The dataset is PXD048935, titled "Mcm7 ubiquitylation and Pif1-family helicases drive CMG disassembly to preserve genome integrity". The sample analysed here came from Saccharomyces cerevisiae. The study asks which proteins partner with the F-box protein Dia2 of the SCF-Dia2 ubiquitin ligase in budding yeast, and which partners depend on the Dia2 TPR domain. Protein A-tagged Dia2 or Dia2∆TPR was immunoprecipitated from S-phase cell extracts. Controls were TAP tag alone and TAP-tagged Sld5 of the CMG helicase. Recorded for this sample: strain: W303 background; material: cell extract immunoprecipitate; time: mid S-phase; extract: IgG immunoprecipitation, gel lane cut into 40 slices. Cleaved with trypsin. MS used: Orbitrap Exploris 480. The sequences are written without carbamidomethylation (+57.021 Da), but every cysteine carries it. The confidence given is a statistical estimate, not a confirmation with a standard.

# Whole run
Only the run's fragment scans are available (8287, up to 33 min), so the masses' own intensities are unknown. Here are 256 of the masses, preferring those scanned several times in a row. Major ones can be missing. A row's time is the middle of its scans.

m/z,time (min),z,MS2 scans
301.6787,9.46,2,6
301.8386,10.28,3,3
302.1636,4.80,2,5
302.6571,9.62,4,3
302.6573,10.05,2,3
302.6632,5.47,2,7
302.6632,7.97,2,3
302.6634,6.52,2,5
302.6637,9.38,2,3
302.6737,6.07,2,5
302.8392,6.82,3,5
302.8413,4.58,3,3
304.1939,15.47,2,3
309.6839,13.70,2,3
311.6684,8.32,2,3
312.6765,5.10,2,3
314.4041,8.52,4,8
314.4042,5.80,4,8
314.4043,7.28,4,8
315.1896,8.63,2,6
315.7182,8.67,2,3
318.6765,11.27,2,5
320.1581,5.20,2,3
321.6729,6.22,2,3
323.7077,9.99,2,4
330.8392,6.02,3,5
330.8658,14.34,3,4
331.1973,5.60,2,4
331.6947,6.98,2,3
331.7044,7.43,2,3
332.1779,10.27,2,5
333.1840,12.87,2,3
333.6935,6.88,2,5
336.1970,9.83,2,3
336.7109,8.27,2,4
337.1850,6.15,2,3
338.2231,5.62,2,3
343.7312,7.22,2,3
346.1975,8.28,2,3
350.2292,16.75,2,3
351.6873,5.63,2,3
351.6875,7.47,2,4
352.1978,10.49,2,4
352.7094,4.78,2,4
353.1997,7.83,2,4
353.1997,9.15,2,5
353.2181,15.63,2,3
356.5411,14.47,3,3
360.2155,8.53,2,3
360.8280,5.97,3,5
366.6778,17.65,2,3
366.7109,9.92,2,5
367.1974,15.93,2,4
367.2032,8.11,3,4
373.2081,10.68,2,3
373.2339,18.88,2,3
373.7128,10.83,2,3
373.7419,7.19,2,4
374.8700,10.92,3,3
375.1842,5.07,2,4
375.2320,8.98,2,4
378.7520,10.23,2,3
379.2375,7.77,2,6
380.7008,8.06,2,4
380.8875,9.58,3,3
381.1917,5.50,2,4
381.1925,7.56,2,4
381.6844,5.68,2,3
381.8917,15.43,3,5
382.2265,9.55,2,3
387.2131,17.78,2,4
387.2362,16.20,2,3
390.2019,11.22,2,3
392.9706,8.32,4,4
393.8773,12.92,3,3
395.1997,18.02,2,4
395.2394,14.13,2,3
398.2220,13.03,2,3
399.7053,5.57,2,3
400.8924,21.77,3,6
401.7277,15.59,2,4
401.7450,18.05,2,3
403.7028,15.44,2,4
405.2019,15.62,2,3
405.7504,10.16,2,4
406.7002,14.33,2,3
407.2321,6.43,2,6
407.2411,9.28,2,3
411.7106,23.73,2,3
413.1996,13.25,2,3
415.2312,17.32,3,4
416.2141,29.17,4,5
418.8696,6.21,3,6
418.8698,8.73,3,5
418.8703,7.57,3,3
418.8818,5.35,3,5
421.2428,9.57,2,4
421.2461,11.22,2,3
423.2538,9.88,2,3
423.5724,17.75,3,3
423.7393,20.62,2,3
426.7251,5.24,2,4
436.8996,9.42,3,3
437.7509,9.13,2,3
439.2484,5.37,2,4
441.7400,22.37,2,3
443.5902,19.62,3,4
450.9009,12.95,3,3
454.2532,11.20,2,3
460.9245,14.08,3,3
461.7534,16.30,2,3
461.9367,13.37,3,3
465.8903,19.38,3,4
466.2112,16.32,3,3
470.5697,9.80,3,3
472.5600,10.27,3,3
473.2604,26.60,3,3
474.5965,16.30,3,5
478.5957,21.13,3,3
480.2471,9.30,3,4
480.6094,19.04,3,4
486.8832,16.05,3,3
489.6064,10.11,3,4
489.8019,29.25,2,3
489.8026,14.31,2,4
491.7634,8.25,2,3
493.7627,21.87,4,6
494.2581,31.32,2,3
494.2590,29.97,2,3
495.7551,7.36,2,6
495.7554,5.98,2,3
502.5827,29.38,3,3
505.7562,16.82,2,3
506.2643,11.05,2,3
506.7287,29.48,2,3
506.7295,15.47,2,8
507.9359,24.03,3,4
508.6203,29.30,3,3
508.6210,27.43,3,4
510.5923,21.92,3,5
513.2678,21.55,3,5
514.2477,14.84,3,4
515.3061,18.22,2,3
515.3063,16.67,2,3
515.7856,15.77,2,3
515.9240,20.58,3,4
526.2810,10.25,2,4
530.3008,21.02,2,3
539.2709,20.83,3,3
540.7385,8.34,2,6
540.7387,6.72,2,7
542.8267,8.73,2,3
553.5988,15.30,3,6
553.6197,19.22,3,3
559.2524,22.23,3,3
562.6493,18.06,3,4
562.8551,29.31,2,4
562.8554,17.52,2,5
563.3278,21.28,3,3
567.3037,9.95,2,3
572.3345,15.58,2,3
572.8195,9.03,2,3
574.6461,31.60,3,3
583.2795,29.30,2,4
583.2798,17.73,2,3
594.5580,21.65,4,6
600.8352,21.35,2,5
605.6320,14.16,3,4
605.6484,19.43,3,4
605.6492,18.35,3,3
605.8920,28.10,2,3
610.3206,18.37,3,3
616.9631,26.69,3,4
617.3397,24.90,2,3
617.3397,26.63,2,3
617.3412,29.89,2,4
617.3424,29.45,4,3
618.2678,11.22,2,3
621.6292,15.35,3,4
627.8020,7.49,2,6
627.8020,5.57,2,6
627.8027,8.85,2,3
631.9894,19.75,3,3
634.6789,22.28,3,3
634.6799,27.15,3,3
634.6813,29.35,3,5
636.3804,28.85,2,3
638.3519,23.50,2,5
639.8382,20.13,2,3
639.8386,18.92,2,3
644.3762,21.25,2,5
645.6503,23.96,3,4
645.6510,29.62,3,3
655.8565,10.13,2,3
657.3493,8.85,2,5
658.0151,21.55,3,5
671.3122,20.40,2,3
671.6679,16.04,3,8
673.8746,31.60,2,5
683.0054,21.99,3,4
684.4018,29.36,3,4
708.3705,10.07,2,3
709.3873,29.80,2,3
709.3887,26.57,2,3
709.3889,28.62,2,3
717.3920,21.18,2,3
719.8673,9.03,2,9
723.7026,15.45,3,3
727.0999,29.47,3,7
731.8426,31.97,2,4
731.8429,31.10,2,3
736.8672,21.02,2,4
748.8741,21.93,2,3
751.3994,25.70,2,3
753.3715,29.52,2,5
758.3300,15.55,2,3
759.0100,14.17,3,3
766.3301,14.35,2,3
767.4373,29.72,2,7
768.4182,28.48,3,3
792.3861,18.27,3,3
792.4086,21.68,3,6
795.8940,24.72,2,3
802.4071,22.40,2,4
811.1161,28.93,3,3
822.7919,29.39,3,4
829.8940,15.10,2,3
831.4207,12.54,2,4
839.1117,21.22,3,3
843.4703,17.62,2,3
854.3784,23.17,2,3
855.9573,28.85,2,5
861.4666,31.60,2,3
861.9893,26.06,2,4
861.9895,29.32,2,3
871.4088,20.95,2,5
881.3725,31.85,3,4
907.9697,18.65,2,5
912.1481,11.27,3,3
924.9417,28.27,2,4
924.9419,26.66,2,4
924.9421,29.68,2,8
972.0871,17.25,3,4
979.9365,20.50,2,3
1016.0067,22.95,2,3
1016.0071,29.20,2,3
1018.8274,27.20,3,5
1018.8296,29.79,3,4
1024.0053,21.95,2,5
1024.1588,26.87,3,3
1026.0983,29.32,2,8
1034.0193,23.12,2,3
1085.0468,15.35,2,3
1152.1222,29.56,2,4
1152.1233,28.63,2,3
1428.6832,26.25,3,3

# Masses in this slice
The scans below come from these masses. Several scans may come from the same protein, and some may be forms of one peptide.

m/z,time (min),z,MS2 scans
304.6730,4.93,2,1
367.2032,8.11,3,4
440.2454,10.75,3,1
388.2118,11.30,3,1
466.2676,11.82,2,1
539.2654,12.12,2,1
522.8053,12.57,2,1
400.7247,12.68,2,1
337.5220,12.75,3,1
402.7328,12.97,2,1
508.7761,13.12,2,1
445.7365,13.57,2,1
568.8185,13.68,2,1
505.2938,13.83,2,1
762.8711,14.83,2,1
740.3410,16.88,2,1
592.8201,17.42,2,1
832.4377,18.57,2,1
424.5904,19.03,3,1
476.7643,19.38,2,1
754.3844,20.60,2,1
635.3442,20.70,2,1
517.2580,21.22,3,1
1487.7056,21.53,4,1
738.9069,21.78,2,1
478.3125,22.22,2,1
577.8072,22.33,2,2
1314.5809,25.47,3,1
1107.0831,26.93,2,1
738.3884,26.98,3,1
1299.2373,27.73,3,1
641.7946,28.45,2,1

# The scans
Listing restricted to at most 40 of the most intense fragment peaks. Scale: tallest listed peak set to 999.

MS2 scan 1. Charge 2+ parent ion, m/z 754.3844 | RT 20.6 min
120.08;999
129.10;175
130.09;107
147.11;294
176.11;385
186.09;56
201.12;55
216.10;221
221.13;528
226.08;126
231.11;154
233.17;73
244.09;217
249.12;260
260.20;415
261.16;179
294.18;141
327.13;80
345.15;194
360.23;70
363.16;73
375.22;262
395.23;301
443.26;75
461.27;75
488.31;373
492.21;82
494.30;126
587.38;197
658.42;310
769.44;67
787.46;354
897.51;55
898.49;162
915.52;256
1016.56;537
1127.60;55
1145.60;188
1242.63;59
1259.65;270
Labelled peaks:
120.08,immonium F
1016.56,y9
221.13,a2
260.20,y2
488.31,y4
787.46,y7
658.42,y6
147.11,y1
1259.65,y11
375.22,y3
249.12,b2
915.52,y8
216.10,TN internal
244.09,NE internal
587.38,y5
1145.60,y10
129.10,y1-H2O
898.49,y8-NH3
231.11,b2-H2O
226.08,NE-H2O internal
130.09,y1-NH3
492.21,b4
363.16,b3
769.44,y7-H2O
1127.60,y10-H2O
897.51,y8-H2O
Proposed peptides:
#1 FTNETQEAVLDLK (99%)
Source protein: Coatomer subunit gamma (SEC21, P32074)

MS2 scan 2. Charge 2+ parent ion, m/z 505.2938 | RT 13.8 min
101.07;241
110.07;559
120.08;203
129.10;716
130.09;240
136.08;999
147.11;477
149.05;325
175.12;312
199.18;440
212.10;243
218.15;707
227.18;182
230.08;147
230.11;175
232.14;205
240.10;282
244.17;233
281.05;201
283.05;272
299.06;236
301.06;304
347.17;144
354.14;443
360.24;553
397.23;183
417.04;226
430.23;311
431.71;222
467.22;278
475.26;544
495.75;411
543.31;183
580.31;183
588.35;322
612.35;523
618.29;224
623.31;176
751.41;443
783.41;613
Labelled peaks:
783.41,y8
612.35,y6
199.18,a2
175.12,y1
227.18,b2
Proposed peptides:
#1 ILGNPTAAPR (90%)
Source protein: Transcription factor MBP1 (MBP1, P39678)

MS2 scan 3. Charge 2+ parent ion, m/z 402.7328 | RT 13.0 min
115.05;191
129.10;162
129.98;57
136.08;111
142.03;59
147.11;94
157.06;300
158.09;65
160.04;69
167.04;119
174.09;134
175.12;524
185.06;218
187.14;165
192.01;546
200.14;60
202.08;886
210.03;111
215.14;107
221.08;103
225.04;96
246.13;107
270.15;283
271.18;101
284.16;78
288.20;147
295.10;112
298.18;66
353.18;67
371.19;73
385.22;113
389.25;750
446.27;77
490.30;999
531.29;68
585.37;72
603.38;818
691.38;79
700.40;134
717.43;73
Labelled peaks:
490.30,y4
202.08,b2
603.38,y5
389.25,y3
175.12,y1
185.06,b2-NH3
187.14,LT-CO internal
288.20,y2
174.09,a2
700.40,y6-NH3
215.14,LT internal
271.18,y2-NH3
717.43,y6
585.37,y5-H2O
158.09,y1-NH3
Proposed peptides:
#1 SNLTTLR (99%)
Source protein: Chromatin structure-remodeling complex protein RSC3 (RSC3, Q06639)

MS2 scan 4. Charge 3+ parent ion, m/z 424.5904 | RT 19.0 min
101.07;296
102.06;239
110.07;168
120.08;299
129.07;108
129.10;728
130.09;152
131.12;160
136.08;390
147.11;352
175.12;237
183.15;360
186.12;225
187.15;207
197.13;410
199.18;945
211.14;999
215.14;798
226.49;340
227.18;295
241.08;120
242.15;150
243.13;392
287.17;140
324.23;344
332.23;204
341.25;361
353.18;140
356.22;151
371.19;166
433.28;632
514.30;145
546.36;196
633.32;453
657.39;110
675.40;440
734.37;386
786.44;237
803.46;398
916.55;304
Labelled peaks:
199.18,a2
129.10,y1-H2O
433.28,y4
675.40,y6
803.46,y7
147.11,y1
916.55,y8
101.07,immonium Q
227.18,b2
102.06,immonium E
786.44,y7-NH3
332.23,y3
546.36,y5
371.19,ELQ internal
130.09,y1-NH3
356.22,b3
514.30,y9-H2O++
287.17,TGK internal
657.39,y6-H2O
Proposed peptides:
#1 LLELQEITGKK (99%)
Source protein: Chromatin structure-remodeling complex protein RSC3 (RSC3, Q06639)

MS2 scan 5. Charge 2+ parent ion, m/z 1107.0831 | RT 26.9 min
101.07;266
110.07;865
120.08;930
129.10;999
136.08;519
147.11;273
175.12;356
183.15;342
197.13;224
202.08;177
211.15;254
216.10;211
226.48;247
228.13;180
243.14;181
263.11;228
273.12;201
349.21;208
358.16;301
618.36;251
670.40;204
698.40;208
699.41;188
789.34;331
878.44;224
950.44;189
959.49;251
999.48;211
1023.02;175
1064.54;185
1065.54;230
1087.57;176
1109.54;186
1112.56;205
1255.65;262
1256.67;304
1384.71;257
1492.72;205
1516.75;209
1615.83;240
Labelled peaks:
129.10,y1-H2O
120.08,immonium F
147.11,y1
1255.65,y11
1384.71,y12
349.21,y3
698.40,b6
Proposed peptides:
#1 KLDEIVMEGFLNNLTFTTK (90%)
Source protein: Coatomer subunit gamma (SEC21, P32074)

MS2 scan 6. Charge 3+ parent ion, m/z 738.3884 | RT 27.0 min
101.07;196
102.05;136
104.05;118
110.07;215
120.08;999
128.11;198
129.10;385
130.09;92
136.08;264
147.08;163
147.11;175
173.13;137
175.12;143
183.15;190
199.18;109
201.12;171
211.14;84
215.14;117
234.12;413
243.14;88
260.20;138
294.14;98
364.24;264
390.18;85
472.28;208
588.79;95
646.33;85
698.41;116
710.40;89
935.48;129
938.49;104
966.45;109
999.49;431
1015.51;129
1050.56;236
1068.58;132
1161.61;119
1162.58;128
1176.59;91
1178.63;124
Labelled peaks:
120.08,immonium F
129.10,y1-H2O
147.11,y1
102.05,immonium E
1015.51,b9
1162.58,b10
104.05,immonium M
698.41,b6
938.49,y8
130.09,y1-NH3
Proposed peptides:
#1 KLDEIVMEGFLNNLTFTTK (90%)
Source protein: Coatomer subunit gamma (SEC21, P32074)

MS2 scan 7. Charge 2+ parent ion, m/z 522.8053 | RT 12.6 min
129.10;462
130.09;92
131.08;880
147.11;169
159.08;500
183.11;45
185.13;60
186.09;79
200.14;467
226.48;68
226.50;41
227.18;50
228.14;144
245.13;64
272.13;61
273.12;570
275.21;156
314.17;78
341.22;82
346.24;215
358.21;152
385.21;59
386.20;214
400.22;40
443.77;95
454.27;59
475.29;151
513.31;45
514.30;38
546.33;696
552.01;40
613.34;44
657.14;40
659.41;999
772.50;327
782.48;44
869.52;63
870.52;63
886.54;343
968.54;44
Labelled peaks:
131.08,a2
159.08,b2
129.10,y1-H2O
886.54,y8
346.24,y3
147.11,y1
275.21,y2
475.29,y4
443.77,y8++
130.09,y1-NH3
314.17,LEA internal
870.52,y8-NH3 isotope
869.52,y8-NH3
400.22,b4
514.30,prec-NH3++
Proposed peptides:
#1 GTQLGLEAKK (90%)
Source protein: Adenylate kinase (ADK1, P07170)

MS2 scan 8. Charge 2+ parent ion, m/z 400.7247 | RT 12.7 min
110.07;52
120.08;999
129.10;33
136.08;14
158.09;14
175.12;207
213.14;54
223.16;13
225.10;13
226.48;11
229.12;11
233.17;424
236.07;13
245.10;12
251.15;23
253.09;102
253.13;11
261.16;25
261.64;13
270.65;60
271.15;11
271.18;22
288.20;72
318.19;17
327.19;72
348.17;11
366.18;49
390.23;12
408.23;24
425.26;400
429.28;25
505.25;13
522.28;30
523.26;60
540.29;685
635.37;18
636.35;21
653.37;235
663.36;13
Labelled peaks:
120.08,immonium F
540.29,b5
653.37,y6
327.19,y6++
270.65,b5++
110.07,immonium H
129.10,y1-H2O
522.28,b5-H2O
261.16,y2
251.15,LH internal
636.35,y6-NH3
261.64,b5-H2O++
223.16,LH-CO internal
Proposed peptides:
#1 FALHANK (15%)
#2 FLAHANK (15%)
Source protein: Low affinity vacuolar monovalent cation/H(+) antiporter (VNX1, P42839), if the peptide is right

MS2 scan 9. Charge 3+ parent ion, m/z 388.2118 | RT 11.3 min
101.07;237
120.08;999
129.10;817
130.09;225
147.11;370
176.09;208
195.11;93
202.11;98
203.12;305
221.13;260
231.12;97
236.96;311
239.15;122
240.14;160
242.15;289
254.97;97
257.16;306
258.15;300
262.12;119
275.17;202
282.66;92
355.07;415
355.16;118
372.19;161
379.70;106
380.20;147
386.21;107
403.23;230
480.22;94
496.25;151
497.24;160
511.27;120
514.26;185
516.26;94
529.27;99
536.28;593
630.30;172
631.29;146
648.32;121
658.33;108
Labelled peaks:
120.08,b2-H2O++
129.10,y1-H2O
536.28,y4
147.11,y1
257.16,b2
258.15,y2-NH3
242.15,QI internal
101.07,immonium Q
130.09,y1-NH3
275.17,y2
514.26,b4
372.19,y3-NH3
497.24,b4-NH3
240.14,b2-NH3
496.25,b4-H2O
239.15,b2-H2O
262.12,FN internal
195.11,y3++
Proposed peptides:
#1 KQEQIFNQK (99%)
Source protein: Coatomer subunit gamma (SEC21, P32074)

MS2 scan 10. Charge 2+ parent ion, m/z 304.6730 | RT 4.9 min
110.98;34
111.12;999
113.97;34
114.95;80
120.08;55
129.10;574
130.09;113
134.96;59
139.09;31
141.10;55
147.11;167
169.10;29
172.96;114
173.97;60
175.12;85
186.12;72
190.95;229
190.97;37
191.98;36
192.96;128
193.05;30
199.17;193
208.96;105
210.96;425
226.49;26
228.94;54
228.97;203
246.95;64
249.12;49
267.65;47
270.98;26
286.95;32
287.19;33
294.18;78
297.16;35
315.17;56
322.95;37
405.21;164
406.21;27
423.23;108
Labelled peaks: -
Proposed peptides: not identified

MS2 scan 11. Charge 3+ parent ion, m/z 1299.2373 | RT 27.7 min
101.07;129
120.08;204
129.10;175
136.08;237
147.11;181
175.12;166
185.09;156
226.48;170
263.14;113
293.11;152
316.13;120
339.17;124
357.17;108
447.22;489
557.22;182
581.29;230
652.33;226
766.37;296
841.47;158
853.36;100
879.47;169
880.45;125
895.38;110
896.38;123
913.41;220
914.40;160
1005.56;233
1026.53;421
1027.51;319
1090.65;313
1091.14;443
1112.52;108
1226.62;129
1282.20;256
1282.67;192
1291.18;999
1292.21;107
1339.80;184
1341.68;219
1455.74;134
Labelled peaks:
1026.53,y9
766.37,y7
136.08,immonium Y
581.29,y5
652.33,y6
1341.68,y12
120.08,immonium F
557.22,PDTNE internal
147.11,y1
129.10,y1-H2O
879.47,y8
1226.62,y11
101.07,immonium Q
339.17,b3-H2O
896.38,b8-H2O isotope
895.38,b8-H2O
357.17,b3
Proposed peptides:
#1 EINPDTNEPFDGDEGFQDEYEIDSIFLNAGDYVK (90%)
Source protein: Coatomer subunit gamma (SEC21, P32074)

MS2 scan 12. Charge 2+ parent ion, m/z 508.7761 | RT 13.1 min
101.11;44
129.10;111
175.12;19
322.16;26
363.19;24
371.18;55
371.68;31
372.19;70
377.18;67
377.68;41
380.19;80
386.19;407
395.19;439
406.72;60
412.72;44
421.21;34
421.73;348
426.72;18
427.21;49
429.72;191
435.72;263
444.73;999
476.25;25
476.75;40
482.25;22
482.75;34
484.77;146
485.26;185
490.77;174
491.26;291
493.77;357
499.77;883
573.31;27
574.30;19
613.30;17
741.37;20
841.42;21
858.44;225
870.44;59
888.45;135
Labelled peaks: -
Proposed peptides: no reliable match

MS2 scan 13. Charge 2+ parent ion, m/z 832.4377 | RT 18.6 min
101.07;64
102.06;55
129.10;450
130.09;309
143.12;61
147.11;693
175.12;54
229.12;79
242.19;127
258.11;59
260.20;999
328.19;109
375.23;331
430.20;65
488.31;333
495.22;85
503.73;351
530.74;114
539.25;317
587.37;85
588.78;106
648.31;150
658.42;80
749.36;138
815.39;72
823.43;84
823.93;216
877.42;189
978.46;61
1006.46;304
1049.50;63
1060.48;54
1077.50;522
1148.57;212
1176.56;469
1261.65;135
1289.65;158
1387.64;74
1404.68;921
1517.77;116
Compared with scan 1, the neutral mass is about 156.11 Da heavier. The peaks in common include scan 1's y1, y2, y3, y4 and y5. Moved by the same mass: that scan's b4 to 648.31 (b5 here).
Labelled peaks:
260.20,y2
1404.68,b12
147.11,y1
1077.50,b9
1176.56,b10
129.10,y1-H2O
503.73,b8++
488.31,y4
375.23,y3
539.25,b9++
130.09,y1-NH3
1006.46,b8
823.93,prec-NH3++
1148.57,a10
877.42,b7
1289.65,b11
648.31,b5
749.36,b6
1261.65,a11
242.19,y2-H2O
1517.77,b13
530.74,b9-NH3++
328.19,VLD internal
588.78,b10++
587.37,y5
495.22,b8-NH3++
823.43,prec-H2O++
229.12,LD internal
1387.64,b12-NH3
430.20,b7-H2O++
101.07,immonium Q
1049.50,a9
978.46,a8
258.11,QE internal
102.06,immonium E
1060.48,b9-NH3
Proposed peptides:
#1 RFTNETQEAVLDLK (99%)
Source protein: Coatomer subunit gamma (SEC21, P32074)

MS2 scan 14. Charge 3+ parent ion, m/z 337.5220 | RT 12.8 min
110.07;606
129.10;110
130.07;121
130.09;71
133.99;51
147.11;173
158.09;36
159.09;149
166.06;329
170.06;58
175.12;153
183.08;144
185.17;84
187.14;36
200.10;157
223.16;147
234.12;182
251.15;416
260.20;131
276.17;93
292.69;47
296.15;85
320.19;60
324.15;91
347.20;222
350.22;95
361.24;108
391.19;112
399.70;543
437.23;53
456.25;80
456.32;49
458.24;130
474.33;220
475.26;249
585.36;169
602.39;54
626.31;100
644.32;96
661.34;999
Labelled peaks:
661.34,y5
110.07,immonium H
399.70,y6++
251.15,IH internal
475.26,y4
347.20,y3
200.10,QA internal
175.12,y1
159.09,immonium W
223.16,IH-CO internal
458.24,y4-NH3
391.19,y6-NH3++
644.32,y5-NH3
350.22,b3
276.17,y2
324.15,HW internal
296.15,HW-CO internal
185.17,a2
456.25,y7++
437.23,IHW internal
158.09,y1-NH3
Proposed peptides:
#1 VIHWQATR (99%)
Source protein: ATP-dependent 6-phosphofructokinase subunit beta (PFK2, P16862)

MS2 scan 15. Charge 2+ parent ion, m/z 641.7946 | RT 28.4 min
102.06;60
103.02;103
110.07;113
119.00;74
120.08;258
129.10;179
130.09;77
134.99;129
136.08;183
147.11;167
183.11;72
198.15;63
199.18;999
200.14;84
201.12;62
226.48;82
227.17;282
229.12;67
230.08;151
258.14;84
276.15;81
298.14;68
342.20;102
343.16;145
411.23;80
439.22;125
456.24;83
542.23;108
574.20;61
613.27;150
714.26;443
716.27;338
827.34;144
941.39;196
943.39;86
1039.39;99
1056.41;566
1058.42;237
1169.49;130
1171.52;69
Labelled peaks: -
Proposed peptides: unassigned

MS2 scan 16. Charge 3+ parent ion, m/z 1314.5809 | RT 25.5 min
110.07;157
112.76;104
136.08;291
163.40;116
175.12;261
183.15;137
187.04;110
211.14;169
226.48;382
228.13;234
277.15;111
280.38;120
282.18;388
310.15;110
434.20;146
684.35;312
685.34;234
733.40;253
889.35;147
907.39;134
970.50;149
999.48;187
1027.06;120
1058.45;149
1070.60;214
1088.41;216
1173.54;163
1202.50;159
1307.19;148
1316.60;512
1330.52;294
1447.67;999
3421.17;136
Labelled peaks: -
Proposed peptides: no peptide assigned

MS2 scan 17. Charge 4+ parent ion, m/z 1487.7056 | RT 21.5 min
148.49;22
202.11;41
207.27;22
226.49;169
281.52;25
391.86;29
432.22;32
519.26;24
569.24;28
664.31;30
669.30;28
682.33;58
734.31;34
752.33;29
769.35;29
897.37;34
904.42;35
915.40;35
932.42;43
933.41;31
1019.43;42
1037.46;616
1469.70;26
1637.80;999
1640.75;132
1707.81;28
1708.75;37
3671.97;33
Labelled peaks: -
Proposed peptides: unidentified

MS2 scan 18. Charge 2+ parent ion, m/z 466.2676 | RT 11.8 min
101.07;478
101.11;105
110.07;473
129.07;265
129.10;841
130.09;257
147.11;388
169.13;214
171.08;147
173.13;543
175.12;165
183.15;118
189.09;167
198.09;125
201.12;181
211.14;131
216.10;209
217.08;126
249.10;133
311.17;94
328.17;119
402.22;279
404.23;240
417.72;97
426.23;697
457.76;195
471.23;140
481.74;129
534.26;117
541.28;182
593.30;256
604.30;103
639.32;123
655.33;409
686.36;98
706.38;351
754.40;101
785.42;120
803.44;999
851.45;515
Labelled peaks:
803.44,y7
129.10,y1-H2O
147.11,y1
706.38,y6
402.22,y7++
130.09,y1-NH3
593.30,y5
457.76,prec-NH3++
471.23,PLME internal
785.42,b7
101.11,a1
686.36,b6
Proposed peptides:
#1 KPLMESVK (99%)
Source protein: ATP-dependent 6-phosphofructokinase subunit beta (PFK2, P16862)

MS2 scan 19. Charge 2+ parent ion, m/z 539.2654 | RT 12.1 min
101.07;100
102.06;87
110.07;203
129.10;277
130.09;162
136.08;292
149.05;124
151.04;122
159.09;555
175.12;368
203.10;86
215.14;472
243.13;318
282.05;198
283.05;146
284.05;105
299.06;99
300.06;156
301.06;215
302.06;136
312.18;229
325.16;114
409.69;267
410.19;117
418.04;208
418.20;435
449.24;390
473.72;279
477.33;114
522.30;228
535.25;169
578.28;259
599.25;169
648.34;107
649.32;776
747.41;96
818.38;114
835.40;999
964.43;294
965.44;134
Labelled peaks:
835.40,y6
649.32,y5
159.09,immonium W
215.14,a2
418.20,y6++
449.24,y3
175.12,y1
243.13,b2
473.72,y7-H2O++
409.69,y6-NH3++
578.28,y4
312.18,y2
110.07,immonium H
818.38,y6-NH3
325.16,y5++
102.06,immonium E
Proposed peptides:
#1 IEWAEHHR (99%)
Source protein: Suppressor of kinetochore protein 1 (SKP1, P52286)

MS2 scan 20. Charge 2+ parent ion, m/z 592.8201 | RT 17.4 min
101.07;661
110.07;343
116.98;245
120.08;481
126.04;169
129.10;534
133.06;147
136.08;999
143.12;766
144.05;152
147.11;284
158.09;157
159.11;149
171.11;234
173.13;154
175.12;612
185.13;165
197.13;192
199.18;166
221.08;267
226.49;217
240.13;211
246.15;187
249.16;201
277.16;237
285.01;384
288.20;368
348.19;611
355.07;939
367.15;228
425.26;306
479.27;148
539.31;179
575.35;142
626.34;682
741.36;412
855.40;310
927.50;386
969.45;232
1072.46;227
Labelled peaks:
626.34,y5
101.07,immonium Q
129.10,y1-H2O
120.08,immonium F
927.50,y8
147.11,y1
277.16,y2-NH3
240.13,b2-H2O
479.27,y4
Proposed peptides:
#1 KETSLFQGFK (90%)
Source protein: Mitochondrial division protein 1 (MDV1, P47025)

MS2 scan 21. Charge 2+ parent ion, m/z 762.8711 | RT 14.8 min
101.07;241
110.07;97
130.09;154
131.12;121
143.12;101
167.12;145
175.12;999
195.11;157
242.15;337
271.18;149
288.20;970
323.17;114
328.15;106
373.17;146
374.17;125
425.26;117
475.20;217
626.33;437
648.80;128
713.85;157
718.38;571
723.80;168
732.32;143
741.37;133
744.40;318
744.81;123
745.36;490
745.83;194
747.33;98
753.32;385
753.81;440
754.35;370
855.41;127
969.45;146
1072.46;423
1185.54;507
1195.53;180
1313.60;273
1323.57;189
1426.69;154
Labelled peaks: -
Proposed peptides: not identified

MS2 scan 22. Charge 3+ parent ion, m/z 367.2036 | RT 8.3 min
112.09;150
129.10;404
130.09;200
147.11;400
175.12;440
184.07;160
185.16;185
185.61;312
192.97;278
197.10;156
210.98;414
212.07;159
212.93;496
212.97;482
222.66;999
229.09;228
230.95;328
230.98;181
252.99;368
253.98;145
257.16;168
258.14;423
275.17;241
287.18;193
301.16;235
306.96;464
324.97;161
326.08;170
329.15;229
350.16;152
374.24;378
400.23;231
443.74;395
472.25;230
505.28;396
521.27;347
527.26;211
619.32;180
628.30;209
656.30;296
Labelled peaks:
222.66,y3++
175.12,y1
443.74,y7++
656.30,b6
301.16,b3
400.23,y6++
527.26,b5
628.30,a6
287.18,y4++
197.10,b2-NH3
112.09,immonium R-NH3
Proposed peptides:
#1 GRSPEEIRR (99%)
Source protein: Suppressor of kinetochore protein 1 (SKP1, P52286)

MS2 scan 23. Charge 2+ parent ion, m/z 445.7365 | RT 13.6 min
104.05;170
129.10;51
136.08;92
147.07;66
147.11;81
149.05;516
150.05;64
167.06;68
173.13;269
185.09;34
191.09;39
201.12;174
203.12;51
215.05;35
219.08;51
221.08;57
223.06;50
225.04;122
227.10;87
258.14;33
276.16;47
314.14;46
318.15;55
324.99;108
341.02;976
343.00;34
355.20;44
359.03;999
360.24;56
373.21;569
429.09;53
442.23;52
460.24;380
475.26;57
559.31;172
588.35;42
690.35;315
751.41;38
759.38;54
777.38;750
Labelled peaks:
777.38,y7
373.21,y3
460.24,y4
690.35,y6
173.13,a2
201.12,b2
559.31,y5
104.05,immonium M
227.10,PE internal
147.11,y1
318.15,SMV internal
759.38,y7-H2O
442.23,y4-H2O
129.10,y1-H2O
219.08,SM internal
276.16,y2
355.20,y3-H2O
191.09,SM-CO internal
185.09,SP internal
258.14,y2-H2O
Proposed peptides:
#1 ISMVSPEK (99%)
Source protein: Coatomer subunit gamma (SEC21, P32074)

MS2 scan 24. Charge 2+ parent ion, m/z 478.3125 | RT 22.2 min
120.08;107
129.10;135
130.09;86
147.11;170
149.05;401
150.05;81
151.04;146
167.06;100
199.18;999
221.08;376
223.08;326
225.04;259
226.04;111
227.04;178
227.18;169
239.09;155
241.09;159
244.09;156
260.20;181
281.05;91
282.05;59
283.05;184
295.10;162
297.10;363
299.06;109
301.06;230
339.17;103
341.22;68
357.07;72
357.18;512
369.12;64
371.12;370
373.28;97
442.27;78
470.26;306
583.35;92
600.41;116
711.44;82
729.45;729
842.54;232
Labelled peaks:
199.18,a2
729.45,y6
357.18,IEN internal
470.26,b4
842.54,y7
260.20,y2
147.11,y1
227.18,b2
129.10,y1-H2O
600.41,y5
339.17,IEN-H2O internal
373.28,y3
583.35,b5
130.09,y1-NH3
711.44,y6-H2O
442.27,a4
341.22,NLI internal
Proposed peptides:
#1 LIENLIIK (95%)
Source protein: Chromatin structure-remodeling complex protein RSC3 (RSC3, Q06639)

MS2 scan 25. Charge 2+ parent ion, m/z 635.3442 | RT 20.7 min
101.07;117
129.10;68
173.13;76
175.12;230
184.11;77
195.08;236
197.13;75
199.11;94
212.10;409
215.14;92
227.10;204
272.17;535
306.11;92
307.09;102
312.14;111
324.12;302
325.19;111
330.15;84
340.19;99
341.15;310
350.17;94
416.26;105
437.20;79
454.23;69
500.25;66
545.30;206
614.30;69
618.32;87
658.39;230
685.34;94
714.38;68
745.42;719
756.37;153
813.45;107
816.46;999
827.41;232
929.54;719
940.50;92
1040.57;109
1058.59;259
Labelled peaks:
816.46,y7
745.42,y6
929.54,y8
212.10,b2
341.15,b3
324.12,b3-NH3
1058.59,y9
195.08,b2-NH3
175.12,y1
658.39,y5
545.30,y4
227.10,PE internal
101.07,immonium Q
1040.57,y9-H2O
416.26,y3
340.19,PEL internal
199.11,PE-CO internal
437.20,b4-NH3
184.11,a2
454.23,b4
Proposed peptides:
#1 NPELASLEQIR (99%)
Source protein: Chromatin structure-remodeling complex protein RSC3 (RSC3, Q06639)

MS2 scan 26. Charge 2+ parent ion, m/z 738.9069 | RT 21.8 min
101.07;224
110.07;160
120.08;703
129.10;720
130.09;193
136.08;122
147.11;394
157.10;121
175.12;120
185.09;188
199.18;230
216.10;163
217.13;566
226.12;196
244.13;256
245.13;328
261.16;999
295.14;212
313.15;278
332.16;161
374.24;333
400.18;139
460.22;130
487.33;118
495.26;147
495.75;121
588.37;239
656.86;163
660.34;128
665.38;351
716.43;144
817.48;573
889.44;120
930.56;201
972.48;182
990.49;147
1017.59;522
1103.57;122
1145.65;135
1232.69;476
Labelled peaks:
261.16,y2
129.10,y1-H2O
120.08,immonium F
817.48,y7
217.13,a2
1017.59,y9
1232.69,y11
147.11,y1
665.38,y12++
374.24,y3
245.13,b2
313.15,PSQ internal
244.13,y2-NH3
588.37,y5
101.07,immonium Q
295.14,PSQ-H2O internal
930.56,y8
130.09,y1-NH3
185.09,PS internal
972.48,b9-H2O
216.10,SQ internal
656.86,y12-NH3++
332.16,b3
990.49,b9
716.43,y6
400.18,PSQS internal
1145.65,y10
460.22,b4
660.34,b6
1103.57,b10
157.10,PS-CO internal
889.44,b8
487.33,y4
Proposed peptides:
#1 FPSQSITQTLINK (99%)
Source protein: Chromatin structure-remodeling complex protein RSC3 (RSC3, Q06639)

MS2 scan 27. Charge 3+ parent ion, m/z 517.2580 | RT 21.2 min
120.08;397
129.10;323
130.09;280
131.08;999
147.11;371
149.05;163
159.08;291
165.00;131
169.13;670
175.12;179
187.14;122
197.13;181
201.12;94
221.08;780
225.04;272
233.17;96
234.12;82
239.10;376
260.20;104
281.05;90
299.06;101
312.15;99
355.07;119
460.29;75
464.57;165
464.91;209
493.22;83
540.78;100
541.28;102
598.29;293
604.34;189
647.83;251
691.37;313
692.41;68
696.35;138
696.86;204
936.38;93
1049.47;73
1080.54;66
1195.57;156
Labelled peaks:
131.08,a2
120.08,immonium F
147.11,y1
129.10,y1-H2O
598.29,y9++
159.08,b2
130.09,y1-NH3
647.83,y10++
464.91,y11+++ isotope
696.86,y11++ isotope
464.57,y11+++
1195.57,y9
696.35,y11++
260.20,y2
541.28,y8++ isotope
540.78,y8++
312.15,PVD internal
692.41,y5
1080.54,y8
Proposed peptides:
#1 SAPVDSWDREFLK (99%)
Source protein: Suppressor of kinetochore protein 1 (SKP1, P52286)

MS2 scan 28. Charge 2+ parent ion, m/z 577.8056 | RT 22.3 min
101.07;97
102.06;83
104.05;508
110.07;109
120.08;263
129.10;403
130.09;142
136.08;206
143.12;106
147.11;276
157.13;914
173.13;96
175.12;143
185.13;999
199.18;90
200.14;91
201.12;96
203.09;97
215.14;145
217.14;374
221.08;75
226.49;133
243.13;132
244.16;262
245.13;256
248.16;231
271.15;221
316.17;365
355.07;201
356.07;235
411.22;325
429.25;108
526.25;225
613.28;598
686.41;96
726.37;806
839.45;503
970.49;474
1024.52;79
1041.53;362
Labelled peaks:
185.13,b2
157.13,a2
726.37,y6
613.28,y5
104.05,immonium M
839.45,y7
970.49,y8
129.10,y1-H2O
217.14,ML-CO internal
316.17,b3
1041.53,y9
411.22,y3
147.11,y1
245.13,ML internal
248.16,y2
526.25,y4
136.08,immonium Y
130.09,y1-NH3
203.09,AM internal
173.13,LS-CO internal
201.12,LS internal
Proposed peptides:
#1 IAMLLSDYTK (90%)
Source protein: Chromatin structure-remodeling complex protein RSC3 (RSC3, Q06639)

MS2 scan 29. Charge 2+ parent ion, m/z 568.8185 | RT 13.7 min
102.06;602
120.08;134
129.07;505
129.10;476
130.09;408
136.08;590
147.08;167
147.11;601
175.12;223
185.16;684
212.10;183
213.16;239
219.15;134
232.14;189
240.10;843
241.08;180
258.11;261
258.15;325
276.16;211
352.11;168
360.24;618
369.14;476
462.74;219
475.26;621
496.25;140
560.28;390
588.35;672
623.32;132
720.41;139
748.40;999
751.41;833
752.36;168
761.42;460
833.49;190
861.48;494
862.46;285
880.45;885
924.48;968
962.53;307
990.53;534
Labelled peaks:
748.40,b6
102.06,immonium E
147.11,y1
990.53,b8
861.48,b7
129.10,y1-H2O
130.09,y1-NH3
258.15,y2-H2O
962.53,a8
276.16,y2
833.49,a7
720.41,a6
120.08,immonium F
Proposed peptides:
#1 TTLRFEIEK (75%)
Source protein: Chromatin structure-remodeling complex protein RSC3 (RSC3, Q06639), if the peptide is right

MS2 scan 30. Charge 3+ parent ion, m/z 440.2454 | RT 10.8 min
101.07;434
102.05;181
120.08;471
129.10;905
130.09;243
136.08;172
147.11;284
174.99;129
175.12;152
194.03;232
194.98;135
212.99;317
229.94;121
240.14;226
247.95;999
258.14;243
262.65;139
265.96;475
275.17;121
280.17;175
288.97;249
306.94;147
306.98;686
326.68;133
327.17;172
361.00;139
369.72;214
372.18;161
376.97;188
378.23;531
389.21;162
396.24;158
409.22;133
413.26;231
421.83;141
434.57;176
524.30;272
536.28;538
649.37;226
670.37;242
Compared with scan 9, the neutral mass is about 156.10 Da heavier. Recurring here: scan 9's y1, y2 and y4. Moved by the same mass: that scan's b2 to 413.26 (b3 here), b4 to 670.37 (b5 here).
Labelled peaks:
129.10,y1-H2O
536.28,y4
120.08,immonium F
101.07,immonium Q
147.11,y1
524.30,b4-H2O
130.09,y1-NH3
258.14,y2-NH3
670.37,b5
413.26,b3
649.37,y5
102.05,immonium E
434.57,prec-NH3+++
327.17,b5-NH3++
389.21,y3
372.18,y3-NH3
396.24,b3-NH3
262.65,b4-H2O++
326.68,b5-H2O++
275.17,y2
Proposed peptides:
#1 RKQEQIFNQK (99%)
Source protein: Coatomer subunit gamma (SEC21, P32074)

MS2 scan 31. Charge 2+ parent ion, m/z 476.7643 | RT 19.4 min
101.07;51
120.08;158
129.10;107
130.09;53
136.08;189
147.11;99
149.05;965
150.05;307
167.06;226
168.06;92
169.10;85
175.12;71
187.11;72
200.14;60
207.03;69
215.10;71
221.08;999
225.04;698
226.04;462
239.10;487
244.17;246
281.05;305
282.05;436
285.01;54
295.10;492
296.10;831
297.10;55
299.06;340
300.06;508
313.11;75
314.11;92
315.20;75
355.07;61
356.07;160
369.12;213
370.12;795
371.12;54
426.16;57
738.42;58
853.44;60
Labelled peaks:
244.17,y2
136.08,immonium Y
120.08,immonium F
129.10,y1-H2O
147.11,y1
315.20,y3
187.11,a2
215.10,b2
853.44,y7
738.42,y6
130.09,y1-NH3
Proposed peptides:
#1 VDYFLAPK (90%)
Source protein: GID complex subunit 5 (VID28, P40547)

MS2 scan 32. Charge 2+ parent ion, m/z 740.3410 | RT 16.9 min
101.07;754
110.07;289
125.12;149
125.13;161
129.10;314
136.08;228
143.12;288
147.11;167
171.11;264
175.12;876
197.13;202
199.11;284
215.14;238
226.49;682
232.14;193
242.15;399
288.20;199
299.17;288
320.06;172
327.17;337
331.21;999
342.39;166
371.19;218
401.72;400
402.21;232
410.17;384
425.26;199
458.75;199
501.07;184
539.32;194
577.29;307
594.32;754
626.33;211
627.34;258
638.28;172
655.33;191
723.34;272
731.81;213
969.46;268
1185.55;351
Labelled peaks: -
Proposed peptides: unknown

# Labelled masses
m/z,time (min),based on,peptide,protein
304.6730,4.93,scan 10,not assigned,-
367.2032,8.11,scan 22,GRSPEEIRR,SKP1
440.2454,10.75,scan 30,RKQEQIFNQK,SEC21
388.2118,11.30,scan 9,KQEQIFNQK,SEC21
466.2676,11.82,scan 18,KPLMESVK,PFK2
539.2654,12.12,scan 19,IEWAEHHR,SKP1
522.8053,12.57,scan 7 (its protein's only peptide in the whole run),GTQLGLEAKK,ADK1 (rests on one peptide)
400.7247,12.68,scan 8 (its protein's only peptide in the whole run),FALHANK (only a guess),"VNX1, if the peptide is right (rests on one peptide)"
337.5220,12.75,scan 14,VIHWQATR,PFK2
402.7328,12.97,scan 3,SNLTTLR,RSC3
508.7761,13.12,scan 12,not assigned,-
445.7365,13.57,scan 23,ISMVSPEK,SEC21
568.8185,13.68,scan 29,TTLRFEIEK (uncertain),"RSC3, if the peptide is right"
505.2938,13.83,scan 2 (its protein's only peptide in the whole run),ILGNPTAAPR,MBP1 (rests on one peptide)
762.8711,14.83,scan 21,not assigned,-
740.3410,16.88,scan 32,not assigned,-
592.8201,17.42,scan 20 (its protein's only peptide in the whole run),KETSLFQGFK,MDV1 (rests on one peptide)
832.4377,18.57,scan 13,RFTNETQEAVLDLK,SEC21
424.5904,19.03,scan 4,LLELQEITGKK,RSC3
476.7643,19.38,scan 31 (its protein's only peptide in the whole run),VDYFLAPK,VID28 (rests on one peptide)
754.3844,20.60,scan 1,FTNETQEAVLDLK,SEC21
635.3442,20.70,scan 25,NPELASLEQIR,RSC3
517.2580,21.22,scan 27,SAPVDSWDREFLK,SKP1
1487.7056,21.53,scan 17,not assigned,-
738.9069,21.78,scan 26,FPSQSITQTLINK,RSC3
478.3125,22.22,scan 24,LIENLIIK,RSC3
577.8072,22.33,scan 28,IAMLLSDYTK,RSC3
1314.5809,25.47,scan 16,not assigned,-
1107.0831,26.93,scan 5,KLDEIVMEGFLNNLTFTTK,SEC21
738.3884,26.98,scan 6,KLDEIVMEGFLNNLTFTTK,SEC21
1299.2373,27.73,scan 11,EINPDTNEPFDGDEGFQDEYEIDSIFLNAGDYVK,SEC21
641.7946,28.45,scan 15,not assigned,-

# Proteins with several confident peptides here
- Scans 1, 5, 6, 9, 11, 13, 23 and 30: 7 peptides of Coatomer subunit gamma (SEC21, P32074). These scans cover residues 173-186, 332-339, 621-630 and 773-825 of its 935 residues.
- Scans 3, 4, 24, 25, 26 and 28: 6 peptides of Chromatin structure-remodeling complex protein RSC3 (RSC3, Q06639). These scans cover residues 90-100, 189-199, 355-367, 468-474, 759-768 and 776-783 of its 885 residues. Scan 29 may belong here too.
- Scans 14 and 18: 2 peptides of ATP-dependent 6-phosphofructokinase subunit beta (PFK2, P16862). These scans cover residues 529-536 and 939-946 of its 959 residues.
- Scans 19, 22 and 27: 3 peptides of Suppressor of kinetochore protein 1 (SKP1, P52286). These scans cover residues 91-98, 113-125 and 160-168 of its 194 residues.